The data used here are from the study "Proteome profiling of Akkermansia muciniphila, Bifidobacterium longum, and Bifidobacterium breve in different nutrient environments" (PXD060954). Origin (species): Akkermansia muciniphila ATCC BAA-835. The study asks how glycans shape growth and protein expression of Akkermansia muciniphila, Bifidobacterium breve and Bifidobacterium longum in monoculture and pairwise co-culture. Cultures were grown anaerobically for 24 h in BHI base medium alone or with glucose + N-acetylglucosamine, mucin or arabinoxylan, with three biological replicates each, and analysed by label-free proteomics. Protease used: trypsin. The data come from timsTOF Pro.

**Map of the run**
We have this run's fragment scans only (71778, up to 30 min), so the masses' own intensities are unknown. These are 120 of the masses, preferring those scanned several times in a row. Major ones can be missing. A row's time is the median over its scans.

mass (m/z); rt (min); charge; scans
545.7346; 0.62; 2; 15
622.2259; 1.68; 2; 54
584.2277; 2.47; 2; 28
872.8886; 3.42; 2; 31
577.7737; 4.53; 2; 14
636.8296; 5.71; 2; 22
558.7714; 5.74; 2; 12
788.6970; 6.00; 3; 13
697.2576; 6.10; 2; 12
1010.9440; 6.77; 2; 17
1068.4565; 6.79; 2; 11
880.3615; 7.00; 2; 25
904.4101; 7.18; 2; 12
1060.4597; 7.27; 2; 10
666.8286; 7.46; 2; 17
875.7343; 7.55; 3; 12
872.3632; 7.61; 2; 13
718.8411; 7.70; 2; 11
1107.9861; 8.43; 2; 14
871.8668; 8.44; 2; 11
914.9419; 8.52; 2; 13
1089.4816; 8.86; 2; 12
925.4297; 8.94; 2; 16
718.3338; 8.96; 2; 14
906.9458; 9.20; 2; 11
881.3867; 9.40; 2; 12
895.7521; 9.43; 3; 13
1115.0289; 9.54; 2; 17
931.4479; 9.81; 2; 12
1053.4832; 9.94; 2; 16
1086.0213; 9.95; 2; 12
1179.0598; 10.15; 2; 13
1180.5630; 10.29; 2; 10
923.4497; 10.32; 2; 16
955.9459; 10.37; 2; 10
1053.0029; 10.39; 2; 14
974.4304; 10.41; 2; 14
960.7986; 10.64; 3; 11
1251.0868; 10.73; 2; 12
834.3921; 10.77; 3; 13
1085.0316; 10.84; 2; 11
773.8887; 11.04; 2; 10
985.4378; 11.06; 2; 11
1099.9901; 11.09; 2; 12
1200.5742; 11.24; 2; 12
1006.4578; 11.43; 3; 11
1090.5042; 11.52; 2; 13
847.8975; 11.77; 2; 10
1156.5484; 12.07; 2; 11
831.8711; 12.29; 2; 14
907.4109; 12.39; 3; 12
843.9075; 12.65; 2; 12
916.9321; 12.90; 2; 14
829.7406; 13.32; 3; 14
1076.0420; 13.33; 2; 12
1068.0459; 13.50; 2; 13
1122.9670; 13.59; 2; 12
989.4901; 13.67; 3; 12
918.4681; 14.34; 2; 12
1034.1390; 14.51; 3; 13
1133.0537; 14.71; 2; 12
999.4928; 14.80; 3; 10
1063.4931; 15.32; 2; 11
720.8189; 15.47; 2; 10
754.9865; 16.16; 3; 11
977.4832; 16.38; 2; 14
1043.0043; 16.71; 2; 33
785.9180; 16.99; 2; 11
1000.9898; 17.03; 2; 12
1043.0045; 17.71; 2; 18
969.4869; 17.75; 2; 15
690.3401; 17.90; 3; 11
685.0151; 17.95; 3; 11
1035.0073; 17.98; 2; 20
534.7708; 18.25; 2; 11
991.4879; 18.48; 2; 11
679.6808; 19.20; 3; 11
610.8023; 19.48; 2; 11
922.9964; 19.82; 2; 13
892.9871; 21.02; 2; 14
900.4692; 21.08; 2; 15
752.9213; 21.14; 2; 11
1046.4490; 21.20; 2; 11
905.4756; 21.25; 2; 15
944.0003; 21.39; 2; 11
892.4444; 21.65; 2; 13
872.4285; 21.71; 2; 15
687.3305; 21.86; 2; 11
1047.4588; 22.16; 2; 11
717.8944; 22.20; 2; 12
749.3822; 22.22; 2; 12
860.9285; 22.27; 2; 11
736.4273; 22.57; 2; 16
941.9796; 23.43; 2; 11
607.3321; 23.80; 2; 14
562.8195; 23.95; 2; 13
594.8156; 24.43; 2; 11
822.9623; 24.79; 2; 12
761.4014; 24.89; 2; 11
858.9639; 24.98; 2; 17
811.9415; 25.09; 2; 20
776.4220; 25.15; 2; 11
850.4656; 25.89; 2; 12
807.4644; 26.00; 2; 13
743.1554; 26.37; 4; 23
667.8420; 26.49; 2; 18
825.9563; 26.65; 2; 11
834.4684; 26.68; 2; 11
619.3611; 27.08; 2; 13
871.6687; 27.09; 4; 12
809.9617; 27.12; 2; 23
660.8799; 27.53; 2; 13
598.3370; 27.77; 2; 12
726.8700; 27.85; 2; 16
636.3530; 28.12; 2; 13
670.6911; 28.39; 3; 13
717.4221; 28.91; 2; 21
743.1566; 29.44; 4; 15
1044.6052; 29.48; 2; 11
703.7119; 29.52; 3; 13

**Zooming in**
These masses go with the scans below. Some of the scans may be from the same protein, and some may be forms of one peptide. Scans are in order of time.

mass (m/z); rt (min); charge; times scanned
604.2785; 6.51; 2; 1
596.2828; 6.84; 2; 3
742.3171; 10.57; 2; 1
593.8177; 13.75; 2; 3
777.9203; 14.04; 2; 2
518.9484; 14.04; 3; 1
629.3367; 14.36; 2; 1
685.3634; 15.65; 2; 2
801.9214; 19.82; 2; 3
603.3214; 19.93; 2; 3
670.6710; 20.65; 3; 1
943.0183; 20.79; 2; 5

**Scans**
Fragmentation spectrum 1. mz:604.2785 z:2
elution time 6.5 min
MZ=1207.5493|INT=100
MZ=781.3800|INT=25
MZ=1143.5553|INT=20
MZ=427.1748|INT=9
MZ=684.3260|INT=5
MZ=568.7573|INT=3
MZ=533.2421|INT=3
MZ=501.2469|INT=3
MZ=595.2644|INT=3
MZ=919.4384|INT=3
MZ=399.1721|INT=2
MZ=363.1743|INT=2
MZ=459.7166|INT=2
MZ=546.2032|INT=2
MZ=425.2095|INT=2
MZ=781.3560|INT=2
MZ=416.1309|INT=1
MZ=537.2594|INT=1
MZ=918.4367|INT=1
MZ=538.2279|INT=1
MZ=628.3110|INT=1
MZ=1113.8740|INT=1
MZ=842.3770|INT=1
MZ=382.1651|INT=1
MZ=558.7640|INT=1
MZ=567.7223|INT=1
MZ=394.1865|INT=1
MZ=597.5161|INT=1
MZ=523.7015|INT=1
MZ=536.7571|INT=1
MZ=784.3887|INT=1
Marked peaks: 425.21 y3 +SYR | 684.33 y6 +GTT | 781.38 y7 +P | 918.44 y8 +H | 459.72 y8(2+) | 533.24 y9(2+) +M(ox) | 568.76 y10(2+) +A | 427.17 b4 | 536.76 y10-64(2+) | 363.17 b4-64 | 595.26 prec-18(2+) | 1207.55 prec | 537.26 y10-64(2+) iso1
Sequence: AAM(ox)HPGTTSYR
Confidence: almost certain
From: Dihydroorotase, multifunctional complex type (Amuc_0111, B2ULR2)

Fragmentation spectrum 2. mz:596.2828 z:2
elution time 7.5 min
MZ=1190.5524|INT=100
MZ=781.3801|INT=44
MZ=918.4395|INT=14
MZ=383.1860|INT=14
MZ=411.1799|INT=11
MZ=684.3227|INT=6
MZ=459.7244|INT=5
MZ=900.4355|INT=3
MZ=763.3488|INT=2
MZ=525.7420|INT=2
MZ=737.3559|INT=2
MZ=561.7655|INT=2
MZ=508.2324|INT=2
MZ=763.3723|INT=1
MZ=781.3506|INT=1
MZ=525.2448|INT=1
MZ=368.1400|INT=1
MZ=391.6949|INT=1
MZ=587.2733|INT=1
Against scan 1, the neutral mass is about 15.99 Da lighter. Shared peaks include scan 1's y6, y7, y8 and y8(2+). Shifted by that mass, divided by the ion's charge: that scan's b4 to 411.18, y9(2+) to 525.24.
Marked peaks: 684.32 y6 | 781.38 y7 +P | 918.44 y8 +H | 459.72 y8(2+) | 525.24 y9(2+) +M | 411.18 b4 | 508.23 b5 +P | 763.37 y7-18 | 900.44 y8-18 | 383.19 a4 | 587.27 prec-18(2+)
Sequence: AAMHPGTTSYR
Confidence: highly likely
From: Dihydroorotase, multifunctional complex type (Amuc_0111, B2ULR2)

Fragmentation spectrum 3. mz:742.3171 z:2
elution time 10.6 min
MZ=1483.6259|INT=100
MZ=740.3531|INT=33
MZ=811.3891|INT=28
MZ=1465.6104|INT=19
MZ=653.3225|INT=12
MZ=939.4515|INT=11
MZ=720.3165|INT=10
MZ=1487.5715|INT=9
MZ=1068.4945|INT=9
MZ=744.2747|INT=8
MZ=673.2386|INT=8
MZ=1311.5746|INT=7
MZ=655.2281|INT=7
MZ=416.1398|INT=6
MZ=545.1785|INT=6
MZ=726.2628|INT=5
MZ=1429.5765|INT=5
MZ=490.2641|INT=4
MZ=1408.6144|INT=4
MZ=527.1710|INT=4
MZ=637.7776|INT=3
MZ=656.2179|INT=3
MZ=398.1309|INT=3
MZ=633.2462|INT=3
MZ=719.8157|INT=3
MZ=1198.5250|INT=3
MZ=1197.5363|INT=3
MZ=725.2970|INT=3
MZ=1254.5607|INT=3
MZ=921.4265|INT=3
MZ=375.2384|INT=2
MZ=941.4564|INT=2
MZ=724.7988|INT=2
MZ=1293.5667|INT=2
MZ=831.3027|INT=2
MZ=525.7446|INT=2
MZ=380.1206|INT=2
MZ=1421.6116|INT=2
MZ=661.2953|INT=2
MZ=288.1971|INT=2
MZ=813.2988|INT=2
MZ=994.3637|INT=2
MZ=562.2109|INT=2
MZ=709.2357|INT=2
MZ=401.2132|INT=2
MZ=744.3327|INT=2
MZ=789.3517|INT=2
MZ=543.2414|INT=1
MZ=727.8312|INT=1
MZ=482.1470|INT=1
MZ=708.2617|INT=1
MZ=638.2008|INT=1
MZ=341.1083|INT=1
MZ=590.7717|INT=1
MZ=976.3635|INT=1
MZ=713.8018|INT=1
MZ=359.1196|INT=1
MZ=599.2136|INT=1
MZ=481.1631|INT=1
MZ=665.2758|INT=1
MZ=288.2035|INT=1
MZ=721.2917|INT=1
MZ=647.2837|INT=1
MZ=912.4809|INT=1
Marked peaks: 288.20 y2 +LR | 375.24 y3 +S | 490.26 y4 +D | 653.32 y5 +Y | 740.35 y6 +S | 811.39 y7 +A | 939.45 y8 +Q | 1068.49 y9 +E | 1197.54 y10 +E | 1254.56 y11 +G | 1311.57 y12 +G | 713.80 y13(2+) +D | 416.14 b5 | 545.18 b6 +E | 673.24 b7 +Q | 744.27 b8 +A | 831.30 b9 +S | 994.36 b10 +Y | 921.43 y8-18 | 525.74 y9-18(2+) | 1293.57 y12-18 | 647.28 y12-18(2+) | 1408.61 y13-18 | 398.13 b5-18 | 527.17 b6-18 | 655.23 b7-18 | 656.22 b7-17 | 726.26 b8-18 | 813.30 b9-18 | 976.36 b10-18 | 1483.63 prec | 359.12 internal DGGE
Sequence: GDGGEEQASYDSLR
Confidence: almost certain
From: Dihydroorotase, multifunctional complex type (Amuc_0111, B2ULR2)

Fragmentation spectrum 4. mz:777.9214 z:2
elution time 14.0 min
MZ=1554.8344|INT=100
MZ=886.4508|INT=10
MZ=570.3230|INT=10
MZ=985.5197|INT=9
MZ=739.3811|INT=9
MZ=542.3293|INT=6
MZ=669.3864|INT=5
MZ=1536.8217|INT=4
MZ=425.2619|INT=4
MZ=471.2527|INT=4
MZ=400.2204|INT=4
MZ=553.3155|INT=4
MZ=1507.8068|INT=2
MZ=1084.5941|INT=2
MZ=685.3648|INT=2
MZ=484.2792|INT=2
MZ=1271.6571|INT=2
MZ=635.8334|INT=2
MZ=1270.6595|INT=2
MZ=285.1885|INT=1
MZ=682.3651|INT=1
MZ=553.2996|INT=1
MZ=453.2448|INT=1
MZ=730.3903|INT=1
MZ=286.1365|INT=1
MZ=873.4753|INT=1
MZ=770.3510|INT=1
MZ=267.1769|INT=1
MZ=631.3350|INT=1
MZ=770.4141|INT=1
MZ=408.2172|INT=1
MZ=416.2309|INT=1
Marked peaks: 425.26 y3 +LHR | 553.32 y4 +Q | 682.37 y5 +E | 739.38 y6 +G | 886.45 y7 +F | 985.52 y8 +V | 1084.59 y9 +V | 1270.66 y11 +DA | 635.83 y11(2+) | 685.36 y12(2+) +V | 285.19 b3 +GKV | 400.22 b4 +D | 471.25 b5 +A | 570.32 b6 +V | 669.39 b7 +V | 873.48 b9 +FG | 267.18 b3-18 | 453.24 b5-18 | 553.30 b6-17 | 542.33 a6 | 1554.83 prec | 286.14 internal VDA | 1271.66 y11 iso1
Sequence: GKVDAVVFGEQLHR
Confidence: almost certain
From: Dihydroorotase, multifunctional complex type (Amuc_0111, B2ULR2)

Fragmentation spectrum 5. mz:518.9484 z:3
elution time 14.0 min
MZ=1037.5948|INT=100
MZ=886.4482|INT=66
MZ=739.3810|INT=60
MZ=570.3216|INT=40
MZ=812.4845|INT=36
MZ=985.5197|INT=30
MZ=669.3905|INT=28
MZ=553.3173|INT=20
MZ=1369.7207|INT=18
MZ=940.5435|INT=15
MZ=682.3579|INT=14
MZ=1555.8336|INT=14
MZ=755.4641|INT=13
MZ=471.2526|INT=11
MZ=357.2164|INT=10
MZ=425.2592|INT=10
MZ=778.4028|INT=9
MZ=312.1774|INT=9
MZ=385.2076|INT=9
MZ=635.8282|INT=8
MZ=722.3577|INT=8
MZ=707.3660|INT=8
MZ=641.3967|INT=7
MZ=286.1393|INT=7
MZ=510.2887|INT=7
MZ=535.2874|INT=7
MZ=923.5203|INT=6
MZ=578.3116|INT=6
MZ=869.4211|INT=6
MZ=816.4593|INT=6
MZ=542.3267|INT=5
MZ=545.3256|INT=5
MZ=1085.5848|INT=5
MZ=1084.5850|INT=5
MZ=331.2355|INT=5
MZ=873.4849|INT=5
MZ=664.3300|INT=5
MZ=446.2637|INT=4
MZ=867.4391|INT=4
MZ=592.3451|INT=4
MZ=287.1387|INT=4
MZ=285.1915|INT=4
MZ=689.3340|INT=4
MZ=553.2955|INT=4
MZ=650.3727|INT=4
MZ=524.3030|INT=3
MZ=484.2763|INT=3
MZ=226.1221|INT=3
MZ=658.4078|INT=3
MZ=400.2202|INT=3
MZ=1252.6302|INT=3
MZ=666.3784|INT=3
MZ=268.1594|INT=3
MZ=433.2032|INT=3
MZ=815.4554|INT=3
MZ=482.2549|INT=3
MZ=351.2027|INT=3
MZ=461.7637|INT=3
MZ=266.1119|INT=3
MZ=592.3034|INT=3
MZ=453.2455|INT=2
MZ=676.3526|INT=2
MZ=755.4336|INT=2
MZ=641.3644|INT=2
The same neutral mass as scan 4, in a different charge state and at about the same time. Shared peaks include that scan's y3, y4, y5, y6, y7, y8, y9 and y11(2+).
Marked peaks: 312.18 y2 +HR | 425.26 y3 +L | 553.32 y4 +Q | 682.36 y5 +E | 739.38 y6 +G | 886.45 y7 +F | 985.52 y8 +V | 1084.59 y9 +V | 578.31 y10(2+) +A | 635.83 y11(2+) +D | 1369.72 y12 +V | 285.19 b3 +GKV | 400.22 b4 +D | 471.25 b5 +A | 570.32 b6 +V | 669.39 b7 +V | 816.46 b8 +F | 873.48 b9 +G | 722.36 y6-17 | 869.42 y7-17 | 1252.63 y11-18 | 676.35 y12-18(2+) | 453.25 b5-18 | 553.30 b6-17 | 542.33 a6 | 641.40 a7 | 286.14 internal VDA | 385.21 internal VDAV | 433.20 internal VFGE | 1085.58 y9 iso1
Sequence: GKVDAVVFGEQLHR
Confidence: almost certain
From: Dihydroorotase, multifunctional complex type (Amuc_0111, B2ULR2)

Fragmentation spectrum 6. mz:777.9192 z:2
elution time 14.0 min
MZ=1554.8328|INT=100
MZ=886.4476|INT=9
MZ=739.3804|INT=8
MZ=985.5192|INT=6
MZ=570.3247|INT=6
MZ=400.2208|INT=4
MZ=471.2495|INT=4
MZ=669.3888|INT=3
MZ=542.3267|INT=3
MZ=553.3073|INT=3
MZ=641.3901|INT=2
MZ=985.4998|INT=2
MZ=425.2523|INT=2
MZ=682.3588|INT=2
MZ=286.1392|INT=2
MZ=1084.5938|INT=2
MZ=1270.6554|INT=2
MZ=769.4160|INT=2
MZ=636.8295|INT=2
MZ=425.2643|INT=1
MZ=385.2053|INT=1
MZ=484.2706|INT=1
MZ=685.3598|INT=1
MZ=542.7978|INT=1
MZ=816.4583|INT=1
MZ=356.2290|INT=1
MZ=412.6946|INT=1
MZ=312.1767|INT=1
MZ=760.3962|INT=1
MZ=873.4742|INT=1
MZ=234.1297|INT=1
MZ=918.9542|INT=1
Same neutral mass as scan 5, in a different charge state and at about the same time. Shared peaks include that scan's b9, y2, y3, y5, y6, y7, y8 and y9.
Marked peaks: 312.18 y2 +HR | 425.26 y3 +L | 682.36 y5 +EQ | 739.38 y6 +G | 886.45 y7 +F | 985.52 y8 +V | 1084.59 y9 +V | 542.80 y9(2+) | 1270.66 y11 +DA | 685.36 y12(2+) +V | 400.22 b4 | 471.25 b5 +A | 570.32 b6 +V | 669.39 b7 +V | 816.46 b8 +F | 873.47 b9 +G | 553.31 b6-17 | 985.50 b10-17 | 542.33 a6 | 769.42 prec-17(2+) | 1554.83 prec | 286.14 internal VDA | 385.21 internal VDAV
Sequence: GKVDAVVFGEQLHR
Confidence: almost certain
From: Dihydroorotase, multifunctional complex type (Amuc_0111, B2ULR2)

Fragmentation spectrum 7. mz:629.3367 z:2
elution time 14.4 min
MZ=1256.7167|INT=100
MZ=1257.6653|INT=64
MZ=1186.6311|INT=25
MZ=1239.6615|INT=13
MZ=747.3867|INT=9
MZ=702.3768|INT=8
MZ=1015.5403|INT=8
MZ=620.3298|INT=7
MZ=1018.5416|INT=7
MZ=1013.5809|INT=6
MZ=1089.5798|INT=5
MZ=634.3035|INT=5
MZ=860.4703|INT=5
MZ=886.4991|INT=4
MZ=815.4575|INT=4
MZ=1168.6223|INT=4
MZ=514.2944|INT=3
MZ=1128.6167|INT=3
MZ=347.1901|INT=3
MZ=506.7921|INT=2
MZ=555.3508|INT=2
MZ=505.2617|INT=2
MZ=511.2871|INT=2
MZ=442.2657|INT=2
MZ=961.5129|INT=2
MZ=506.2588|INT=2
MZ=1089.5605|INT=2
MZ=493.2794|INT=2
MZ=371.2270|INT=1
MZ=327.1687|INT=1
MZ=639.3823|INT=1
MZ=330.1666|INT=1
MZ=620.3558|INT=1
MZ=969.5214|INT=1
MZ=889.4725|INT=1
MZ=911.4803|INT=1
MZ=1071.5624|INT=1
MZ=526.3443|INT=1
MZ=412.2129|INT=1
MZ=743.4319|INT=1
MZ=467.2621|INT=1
Marked peaks: 347.19 y3 +AEK | 505.26 y5 +SA | 634.30 y6 +E | 747.39 y7 +L | 860.47 y8 +L | 961.51 y9 +T | 1018.54 y10 +G | 1089.58 y11 +A | 1186.63 y12 +P | 511.29 b6 | 911.48 b10 | 330.17 y3-17 | 1071.56 y11-18 | 1168.62 y12-18 | 493.28 b6-18 | 620.33 prec-18(2+) | 1257.67 prec | 327.17 internal PAGT
Sequence: APAGTLLESAAEK
Confidence: almost certain
From: Dihydroorotase, multifunctional complex type (Amuc_0111, B2ULR2)
Looks chimeric with: KLEALSTPELR (2+, m/z 628.86): 371.23 b3 | 442.27 b4 | 514.29 y4 | 555.35 b5 | 702.38 y6 | 743.43 b7 | 815.46 y7 | 886.50 y8 | 969.52 b9 | 1015.54 y9

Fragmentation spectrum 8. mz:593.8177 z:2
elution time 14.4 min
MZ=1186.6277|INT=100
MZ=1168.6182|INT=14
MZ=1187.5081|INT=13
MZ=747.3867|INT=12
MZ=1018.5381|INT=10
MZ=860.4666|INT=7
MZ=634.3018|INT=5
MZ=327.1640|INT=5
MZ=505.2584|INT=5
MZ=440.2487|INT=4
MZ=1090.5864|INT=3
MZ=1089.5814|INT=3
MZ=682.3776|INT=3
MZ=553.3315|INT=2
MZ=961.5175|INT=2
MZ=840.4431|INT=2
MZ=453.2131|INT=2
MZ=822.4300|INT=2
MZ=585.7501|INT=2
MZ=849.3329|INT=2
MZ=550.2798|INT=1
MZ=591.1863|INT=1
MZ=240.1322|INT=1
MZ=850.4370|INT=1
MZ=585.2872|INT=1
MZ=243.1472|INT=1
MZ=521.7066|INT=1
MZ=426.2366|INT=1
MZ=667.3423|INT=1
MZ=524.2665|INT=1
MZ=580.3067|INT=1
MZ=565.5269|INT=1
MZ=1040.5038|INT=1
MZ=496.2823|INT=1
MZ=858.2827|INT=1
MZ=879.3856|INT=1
Relative to scan 7, this peptide measures about 71.04 Da lighter. Shared peaks include scan 7's y5, y6, y7, y8, y9, y10 and y11. Shifted by that mass: that scan's b6 to 440.25 (b5 here), b10 to 840.44 (b9 here).
Marked peaks: 505.26 y5 | 634.30 y6 +E | 747.39 y7 +L | 860.47 y8 +L | 961.52 y9 +T | 1018.54 y10 +G | 1089.58 y11 +A | 327.16 b4 | 440.25 b5 +L | 553.33 b6 +L | 682.38 b7 +E | 840.44 b9 +SA | 822.43 b9-18 | 1186.63 prec | 1090.59 y11 iso1
Sequence: PAGTLLESAAEK
Confidence: almost certain
From: Dihydroorotase, multifunctional complex type (Amuc_0111, B2ULR2)

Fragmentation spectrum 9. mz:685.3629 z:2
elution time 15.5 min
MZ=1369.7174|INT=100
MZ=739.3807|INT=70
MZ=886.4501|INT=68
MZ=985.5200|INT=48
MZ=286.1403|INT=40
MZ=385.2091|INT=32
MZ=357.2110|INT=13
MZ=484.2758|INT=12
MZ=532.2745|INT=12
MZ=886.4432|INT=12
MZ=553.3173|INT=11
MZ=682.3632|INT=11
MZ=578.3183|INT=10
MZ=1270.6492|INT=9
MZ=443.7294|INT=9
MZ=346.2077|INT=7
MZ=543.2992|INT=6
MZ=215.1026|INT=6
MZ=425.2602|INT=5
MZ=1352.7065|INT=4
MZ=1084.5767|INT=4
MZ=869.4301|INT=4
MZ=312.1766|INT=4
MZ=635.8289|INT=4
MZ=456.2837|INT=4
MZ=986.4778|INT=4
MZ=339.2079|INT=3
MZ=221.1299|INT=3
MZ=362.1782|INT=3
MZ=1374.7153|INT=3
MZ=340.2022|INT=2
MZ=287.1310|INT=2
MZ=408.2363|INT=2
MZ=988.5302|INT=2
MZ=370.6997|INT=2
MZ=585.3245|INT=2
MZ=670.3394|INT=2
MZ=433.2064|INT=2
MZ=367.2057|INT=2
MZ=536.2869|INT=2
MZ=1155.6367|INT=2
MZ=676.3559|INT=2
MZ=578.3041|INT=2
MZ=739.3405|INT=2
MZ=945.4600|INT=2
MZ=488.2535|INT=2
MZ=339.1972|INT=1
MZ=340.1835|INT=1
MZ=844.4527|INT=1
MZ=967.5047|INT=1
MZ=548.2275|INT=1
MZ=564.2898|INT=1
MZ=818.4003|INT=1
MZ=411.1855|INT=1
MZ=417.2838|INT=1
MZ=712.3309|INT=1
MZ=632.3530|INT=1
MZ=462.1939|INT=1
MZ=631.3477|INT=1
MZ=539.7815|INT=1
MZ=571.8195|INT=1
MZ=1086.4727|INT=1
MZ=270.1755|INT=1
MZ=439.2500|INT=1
Compared with scan 5, the neutral mass is about 185.11 Da lighter. Recurring here: that scan's y4, y5, y6, y7, y8, y9, y10(2+) and y11(2+). Shifted by that mass: scan 5's b4 to 215.10 (b2 here), b5 to 286.14 (b3 here), b6 to 385.21 (b4 here), b7 to 484.28 (b5 here), b8 to 631.35 (b6 here).
Marked peaks: 312.18 y2 +HR | 425.26 y3 +L | 553.32 y4 +Q | 682.36 y5 +E | 739.38 y6 +G | 886.45 y7 +F | 443.73 y7(2+) | 985.52 y8 +V | 1084.58 y9 +V | 1155.64 y10 +A | 578.32 y10(2+) | 1270.65 y11 +D | 635.83 y11(2+) | 215.10 b2 +VD | 286.14 b3 +A | 385.21 b4 +V | 484.28 b5 +V | 631.35 b6 +F | 945.46 b9 +GEQ | 408.24 y3-17 | 536.29 y4-17 | 869.43 y7-17 | 967.50 y8-18 | 357.21 a4 | 456.28 a5 | 676.36 prec-18(2+) | 1369.72 prec | 433.21 internal VFGE | 462.19 internal FGEQ
Sequence: VDAVVFGEQLHR
Confidence: almost certain
From: Dihydroorotase, multifunctional complex type (Amuc_0111, B2ULR2)

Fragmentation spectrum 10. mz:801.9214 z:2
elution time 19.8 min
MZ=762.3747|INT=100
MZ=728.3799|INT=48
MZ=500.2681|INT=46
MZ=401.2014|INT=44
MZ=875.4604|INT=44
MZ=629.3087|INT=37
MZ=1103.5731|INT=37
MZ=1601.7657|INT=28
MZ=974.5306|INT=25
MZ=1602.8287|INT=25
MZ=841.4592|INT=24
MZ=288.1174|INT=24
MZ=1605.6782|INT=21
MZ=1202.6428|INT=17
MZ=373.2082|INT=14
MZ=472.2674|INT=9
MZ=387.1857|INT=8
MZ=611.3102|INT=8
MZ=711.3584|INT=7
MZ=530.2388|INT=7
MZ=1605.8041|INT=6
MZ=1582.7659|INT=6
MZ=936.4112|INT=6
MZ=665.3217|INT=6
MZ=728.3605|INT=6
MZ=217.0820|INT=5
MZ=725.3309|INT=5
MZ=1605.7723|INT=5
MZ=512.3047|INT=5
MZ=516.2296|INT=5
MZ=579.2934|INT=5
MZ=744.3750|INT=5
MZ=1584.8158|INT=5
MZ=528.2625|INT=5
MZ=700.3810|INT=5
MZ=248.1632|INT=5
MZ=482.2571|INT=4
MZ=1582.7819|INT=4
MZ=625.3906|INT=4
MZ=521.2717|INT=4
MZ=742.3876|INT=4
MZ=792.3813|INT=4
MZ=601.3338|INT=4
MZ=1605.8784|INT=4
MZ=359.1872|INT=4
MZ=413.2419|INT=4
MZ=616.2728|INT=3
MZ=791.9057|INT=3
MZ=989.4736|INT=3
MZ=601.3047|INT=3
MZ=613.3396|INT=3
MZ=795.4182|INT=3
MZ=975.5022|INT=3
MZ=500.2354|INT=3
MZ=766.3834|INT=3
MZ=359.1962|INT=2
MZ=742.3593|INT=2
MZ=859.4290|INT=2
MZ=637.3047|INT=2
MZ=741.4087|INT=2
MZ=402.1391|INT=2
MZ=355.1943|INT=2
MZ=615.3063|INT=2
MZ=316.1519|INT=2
Marked peaks: 248.16 y2 +TK | 521.27 y4 +C(cam)L | 665.32 y6 +SG | 762.37 y7 +P | 875.46 y8 +I | 974.53 y9 +V | 1103.57 y10 +E | 1202.64 y11 +V | 217.08 b2 +TD | 288.12 b3 +A | 401.20 b4 +L | 500.27 b5 +V | 629.31 b6 +E | 728.38 b7 +V | 841.46 b8 +I | 744.38 y7-18 | 742.39 y14-18(2+) | 482.26 b5-18 | 611.31 b6-18 | 373.21 a4 | 700.38 a7 | 1602.83 prec | 355.19 internal IPSG | 402.14 internal PSGC(cam) | 616.27 internal PSGC(cam)LT
Sequence: TDALVEVIPSGC(cam)LTK
Confidence: almost certain
From: Dihydroorotase, multifunctional complex type (Amuc_0111, B2ULR2)

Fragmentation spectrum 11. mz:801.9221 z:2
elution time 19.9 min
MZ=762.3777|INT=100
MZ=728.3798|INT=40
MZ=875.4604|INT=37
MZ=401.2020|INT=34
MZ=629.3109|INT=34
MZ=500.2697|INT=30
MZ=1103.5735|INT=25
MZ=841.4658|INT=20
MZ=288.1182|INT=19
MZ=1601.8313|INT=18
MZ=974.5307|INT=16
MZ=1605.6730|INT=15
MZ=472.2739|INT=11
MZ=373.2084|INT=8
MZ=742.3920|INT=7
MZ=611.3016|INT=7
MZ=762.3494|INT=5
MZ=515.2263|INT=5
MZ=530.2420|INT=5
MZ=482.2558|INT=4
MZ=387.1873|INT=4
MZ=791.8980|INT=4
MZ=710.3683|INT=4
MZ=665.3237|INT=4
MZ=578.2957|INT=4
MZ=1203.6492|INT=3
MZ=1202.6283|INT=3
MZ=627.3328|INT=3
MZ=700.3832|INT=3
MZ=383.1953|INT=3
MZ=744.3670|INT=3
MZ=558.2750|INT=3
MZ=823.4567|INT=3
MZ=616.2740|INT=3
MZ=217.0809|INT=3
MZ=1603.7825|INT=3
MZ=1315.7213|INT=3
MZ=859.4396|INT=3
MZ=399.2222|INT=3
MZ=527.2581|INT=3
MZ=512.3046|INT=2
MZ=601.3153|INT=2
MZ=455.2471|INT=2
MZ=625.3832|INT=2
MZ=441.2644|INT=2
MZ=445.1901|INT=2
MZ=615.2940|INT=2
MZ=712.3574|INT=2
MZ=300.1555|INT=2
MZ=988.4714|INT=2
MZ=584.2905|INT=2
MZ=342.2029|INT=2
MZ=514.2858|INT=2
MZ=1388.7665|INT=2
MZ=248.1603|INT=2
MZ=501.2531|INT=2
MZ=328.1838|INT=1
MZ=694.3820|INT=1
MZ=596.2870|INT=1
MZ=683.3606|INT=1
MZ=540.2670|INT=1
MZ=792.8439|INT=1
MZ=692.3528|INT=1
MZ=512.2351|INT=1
Same precursor as scan 10 and at about the same time. Recurring here: that scan's b7, b8, y2, y6, y7, y8, y9 and y10.
Marked peaks: 248.16 y2 +TK | 578.30 y5 +GC(cam)L | 665.32 y6 +S | 762.38 y7 +P | 875.46 y8 +I | 974.53 y9 +V | 1103.57 y10 +E | 1315.72 y12 +LV | 217.08 b2 +TD | 288.12 b3 +A | 401.20 b4 +L | 500.27 b5 +V | 629.31 b6 +E | 728.38 b7 +V | 841.47 b8 +I | 744.37 y7-18 | 742.39 y14-18(2+) | 383.20 b4-18 | 482.26 b5-18 | 611.30 b6-18 | 710.37 b7-18 | 823.46 b8-18 | 373.21 a4 | 472.27 a5 | 601.32 a6 | 700.38 a7 | 300.16 internal DAL | 328.18 internal VEV | 342.20 internal LVE | 399.22 internal DALV | 515.23 internal PSGC(cam)L | 616.27 internal PSGC(cam)LT
Sequence: TDALVEVIPSGC(cam)LTK
Confidence: almost certain
From: Dihydroorotase, multifunctional complex type (Amuc_0111, B2ULR2)

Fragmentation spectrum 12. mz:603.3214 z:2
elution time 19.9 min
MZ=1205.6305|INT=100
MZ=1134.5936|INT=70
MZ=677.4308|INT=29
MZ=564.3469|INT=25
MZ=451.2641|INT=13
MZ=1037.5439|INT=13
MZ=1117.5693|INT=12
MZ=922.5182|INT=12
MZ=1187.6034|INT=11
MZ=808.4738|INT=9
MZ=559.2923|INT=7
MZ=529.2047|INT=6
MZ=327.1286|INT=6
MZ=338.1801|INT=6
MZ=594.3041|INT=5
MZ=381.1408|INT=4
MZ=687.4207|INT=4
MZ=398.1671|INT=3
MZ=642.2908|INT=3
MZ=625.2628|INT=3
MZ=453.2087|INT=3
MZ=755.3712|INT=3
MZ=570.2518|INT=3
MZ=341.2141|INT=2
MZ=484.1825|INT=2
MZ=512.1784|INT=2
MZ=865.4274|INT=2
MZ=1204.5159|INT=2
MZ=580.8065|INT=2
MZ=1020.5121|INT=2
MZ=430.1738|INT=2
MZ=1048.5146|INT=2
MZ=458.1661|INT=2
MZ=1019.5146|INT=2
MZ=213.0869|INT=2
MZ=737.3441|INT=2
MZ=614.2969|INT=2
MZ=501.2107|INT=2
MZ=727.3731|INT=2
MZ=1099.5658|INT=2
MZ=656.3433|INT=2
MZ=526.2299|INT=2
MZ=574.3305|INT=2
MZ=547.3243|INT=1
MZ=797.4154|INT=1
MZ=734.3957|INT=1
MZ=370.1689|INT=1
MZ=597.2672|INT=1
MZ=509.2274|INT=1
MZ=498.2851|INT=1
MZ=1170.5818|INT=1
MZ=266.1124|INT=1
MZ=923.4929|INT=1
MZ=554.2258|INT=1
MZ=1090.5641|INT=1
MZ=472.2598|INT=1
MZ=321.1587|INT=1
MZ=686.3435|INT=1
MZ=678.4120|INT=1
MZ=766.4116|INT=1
Marked peaks: 338.18 y2 +YR | 451.26 y3 +L | 564.35 y4 +L | 677.43 y5 +L | 808.47 y6 +M | 922.52 y7 +N | 1037.54 y8 +D | 1134.59 y9 +P | 398.17 b4 | 529.20 b5 +M | 642.29 b6 +L | 755.37 b7 +L | 321.16 y2-17 | 547.32 y4-17 | 1020.51 y8-17 | 1117.57 y9-17 | 559.29 y9-17(2+) | 266.11 b3-18 | 381.14 b4-17 | 512.18 b5-17 | 625.26 b6-17 | 370.17 a4 | 501.21 a5 | 614.30 a6 | 727.37 a7 | 594.30 prec-18(2+) | 1205.63 prec | 213.09 internal PD | 327.13 internal PDN | 458.17 internal PDNM | 472.26 internal NMLL
Sequence: APDNMLLLYR
Confidence: almost certain
From: Dihydroorotase, multifunctional complex type (Amuc_0111, B2ULR2)

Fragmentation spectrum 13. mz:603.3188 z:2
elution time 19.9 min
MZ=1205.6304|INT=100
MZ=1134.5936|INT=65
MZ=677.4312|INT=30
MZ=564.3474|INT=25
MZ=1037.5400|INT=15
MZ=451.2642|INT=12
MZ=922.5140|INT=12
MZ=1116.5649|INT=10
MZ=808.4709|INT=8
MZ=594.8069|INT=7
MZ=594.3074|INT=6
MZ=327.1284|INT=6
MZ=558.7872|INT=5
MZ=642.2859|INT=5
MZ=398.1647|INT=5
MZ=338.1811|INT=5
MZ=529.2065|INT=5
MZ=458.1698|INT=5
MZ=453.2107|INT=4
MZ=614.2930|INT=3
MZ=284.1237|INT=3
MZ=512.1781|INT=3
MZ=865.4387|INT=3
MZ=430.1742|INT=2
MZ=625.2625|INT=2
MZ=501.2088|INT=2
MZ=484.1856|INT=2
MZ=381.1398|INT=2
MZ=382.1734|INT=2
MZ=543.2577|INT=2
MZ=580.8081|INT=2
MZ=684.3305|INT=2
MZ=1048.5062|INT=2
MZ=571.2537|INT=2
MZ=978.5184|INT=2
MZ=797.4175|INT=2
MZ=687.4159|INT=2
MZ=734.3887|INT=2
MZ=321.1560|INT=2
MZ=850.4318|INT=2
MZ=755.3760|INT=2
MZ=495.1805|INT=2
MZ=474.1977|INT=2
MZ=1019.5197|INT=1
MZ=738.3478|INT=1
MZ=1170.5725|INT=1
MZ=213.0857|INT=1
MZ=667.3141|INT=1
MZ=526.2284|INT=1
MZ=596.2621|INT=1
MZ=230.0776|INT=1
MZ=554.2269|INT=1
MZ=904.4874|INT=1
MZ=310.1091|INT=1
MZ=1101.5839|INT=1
Same precursor as scan 12 and at about the same time. Shared peaks include that scan's y2, y3, y4, y5, y6, y7, y8 and y9.
Marked peaks: 338.18 y2 +YR | 451.26 y3 +L | 564.35 y4 +L | 677.43 y5 +L | 808.47 y6 +M | 922.51 y7 +N | 1037.54 y8 +D | 1134.59 y9 +P | 284.12 b3 +APD | 398.16 b4 +N | 529.21 b5 +M | 642.29 b6 +L | 755.38 b7 +L | 321.16 y2-17 | 381.14 b4-17 | 512.18 b5-17 | 625.26 b6-17 | 738.35 b7-17 | 501.21 a5 | 614.29 a6 | 594.31 prec-18(2+) | 594.81 prec-17(2+) | 1205.63 prec | 213.09 internal PD | 230.08 internal DN | 327.13 internal PDN | 458.17 internal PDNM | 474.20 internal DNML | 571.25 internal PDNML | 684.33 internal PDNMLL
Sequence: APDNMLLLYR
Confidence: almost certain
From: Dihydroorotase, multifunctional complex type (Amuc_0111, B2ULR2)

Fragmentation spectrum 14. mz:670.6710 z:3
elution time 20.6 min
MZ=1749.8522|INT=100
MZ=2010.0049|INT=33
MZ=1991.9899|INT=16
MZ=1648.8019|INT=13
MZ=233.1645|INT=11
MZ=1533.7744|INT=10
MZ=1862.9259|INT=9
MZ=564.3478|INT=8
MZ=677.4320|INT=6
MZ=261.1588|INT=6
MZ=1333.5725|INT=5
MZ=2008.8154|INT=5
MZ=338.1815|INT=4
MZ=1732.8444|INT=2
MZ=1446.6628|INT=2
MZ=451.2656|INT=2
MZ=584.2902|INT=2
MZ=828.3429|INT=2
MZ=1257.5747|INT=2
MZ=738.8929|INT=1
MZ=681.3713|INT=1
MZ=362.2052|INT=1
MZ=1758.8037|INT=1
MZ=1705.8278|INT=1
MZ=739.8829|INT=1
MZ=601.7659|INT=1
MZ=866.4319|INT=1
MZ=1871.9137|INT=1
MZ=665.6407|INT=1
Compared with scan 12, the neutral mass is about 804.36 Da heavier. Shared peaks include scan 12's y2, y3, y4 and y5. Shifted by that mass: scan 12's b5 to 1333.57 (b12 here), b6 to 1446.66 (b13 here).
Marked peaks: 338.18 y2 +YR | 451.27 y3 +L | 564.35 y4 +L | 677.43 y5 +L | 681.37 y11(2+) | 738.89 y12(2+) +D | 1533.77 y13 +G | 1648.80 y14 +D | 1749.85 y15 +T | 1862.93 y16 +I | 261.16 b2 +FI | 362.21 b3 +T | 601.77 b11(2+) | 1333.57 b12 +M | 1446.66 b13 +L | 1732.84 y15-17 | 866.43 y15-18(2+) | 233.16 a2 | 2010.00 prec
Sequence: FITDGDRAPDNMLLLYR
Confidence: almost certain
From: Dihydroorotase, multifunctional complex type (Amuc_0111, B2ULR2)

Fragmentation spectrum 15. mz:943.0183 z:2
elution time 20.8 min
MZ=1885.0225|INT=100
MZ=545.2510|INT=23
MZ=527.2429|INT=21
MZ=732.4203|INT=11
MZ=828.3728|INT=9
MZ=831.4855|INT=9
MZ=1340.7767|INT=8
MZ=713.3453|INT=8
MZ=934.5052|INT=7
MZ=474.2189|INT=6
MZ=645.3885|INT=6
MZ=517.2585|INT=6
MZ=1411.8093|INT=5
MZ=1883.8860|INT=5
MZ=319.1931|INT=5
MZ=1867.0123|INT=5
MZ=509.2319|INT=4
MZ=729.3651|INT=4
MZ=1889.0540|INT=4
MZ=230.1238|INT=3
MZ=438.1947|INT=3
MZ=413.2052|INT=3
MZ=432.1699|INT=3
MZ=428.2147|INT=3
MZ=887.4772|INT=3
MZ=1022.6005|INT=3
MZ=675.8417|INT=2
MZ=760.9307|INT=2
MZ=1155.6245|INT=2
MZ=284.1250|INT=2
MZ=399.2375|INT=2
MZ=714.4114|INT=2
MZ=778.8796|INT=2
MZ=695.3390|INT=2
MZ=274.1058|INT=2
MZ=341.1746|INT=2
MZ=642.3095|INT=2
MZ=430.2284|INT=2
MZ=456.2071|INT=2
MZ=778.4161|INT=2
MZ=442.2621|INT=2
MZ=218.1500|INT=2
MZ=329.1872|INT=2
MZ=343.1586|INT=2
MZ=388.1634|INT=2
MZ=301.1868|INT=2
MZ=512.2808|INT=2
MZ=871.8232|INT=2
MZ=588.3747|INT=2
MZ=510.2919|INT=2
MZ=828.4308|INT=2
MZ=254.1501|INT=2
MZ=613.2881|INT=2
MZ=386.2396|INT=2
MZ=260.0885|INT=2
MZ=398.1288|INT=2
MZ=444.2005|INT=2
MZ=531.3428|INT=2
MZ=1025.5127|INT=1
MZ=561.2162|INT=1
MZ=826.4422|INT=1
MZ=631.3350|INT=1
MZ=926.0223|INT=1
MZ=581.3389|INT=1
Marked peaks: 218.15 y2 +AK | 319.19 y3 +T | 531.34 y5 +VI | 588.37 y6 +G | 645.39 y7 +G | 732.42 y8 +S | 831.49 y9 +V | 1340.78 y14 | 1411.81 y15 +A | 474.22 b5 | 545.25 b6 +A | 642.31 b7 +P | 713.35 b8 +A | 828.37 b9 +D | 301.19 y3-18 | 714.41 y8-18 | 456.21 b5-18 | 527.24 b6-18 | 695.34 b8-18 | 517.26 a6 | 934.51 prec-17(2+) | 1885.02 prec | 260.09 internal DGS | 284.13 internal PAD | 510.29 internal PADLL
Sequence: LTDGSAPADLLVSGGVITAK
Confidence: almost certain
From: Dihydroorotase, multifunctional complex type (Amuc_0111, B2ULR2)

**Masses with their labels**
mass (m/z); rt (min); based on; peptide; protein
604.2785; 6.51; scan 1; AAM(ox)HPGTTSYR; Dihydroorotase, multifunctional complex type (B2ULR2)
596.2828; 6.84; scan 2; AAMHPGTTSYR; Dihydroorotase, multifunctional complex type (B2ULR2)
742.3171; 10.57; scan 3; GDGGEEQASYDSLR; Dihydroorotase, multifunctional complex type (B2ULR2)
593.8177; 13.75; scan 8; PAGTLLESAAEK; Dihydroorotase, multifunctional complex type (B2ULR2)
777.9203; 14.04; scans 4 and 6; GKVDAVVFGEQLHR; Dihydroorotase, multifunctional complex type (B2ULR2)
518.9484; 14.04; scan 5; GKVDAVVFGEQLHR; Dihydroorotase, multifunctional complex type (B2ULR2)
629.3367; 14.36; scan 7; APAGTLLESAAEK; Dihydroorotase, multifunctional complex type (B2ULR2)
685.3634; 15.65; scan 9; VDAVVFGEQLHR; Dihydroorotase, multifunctional complex type (B2ULR2)
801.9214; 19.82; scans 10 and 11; TDALVEVIPSGC(cam)LTK; Dihydroorotase, multifunctional complex type (B2ULR2)
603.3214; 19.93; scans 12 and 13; APDNMLLLYR; Dihydroorotase, multifunctional complex type (B2ULR2)
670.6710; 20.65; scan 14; FITDGDRAPDNMLLLYR; Dihydroorotase, multifunctional complex type (B2ULR2)
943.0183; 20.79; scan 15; LTDGSAPADLLVSGGVITAK; Dihydroorotase, multifunctional complex type (B2ULR2)

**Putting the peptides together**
- Scans 1, 2, 3, 4, 5, 6, 7, 8, 9, 10, 11, 12, 13, 14 and 15: 10 peptides of Dihydroorotase, multifunctional complex type (Amuc_0111, B2ULR2). These scans cover residues 12-44, 115-143, 149-165, 190-200 and 410-423 of its 424 residues.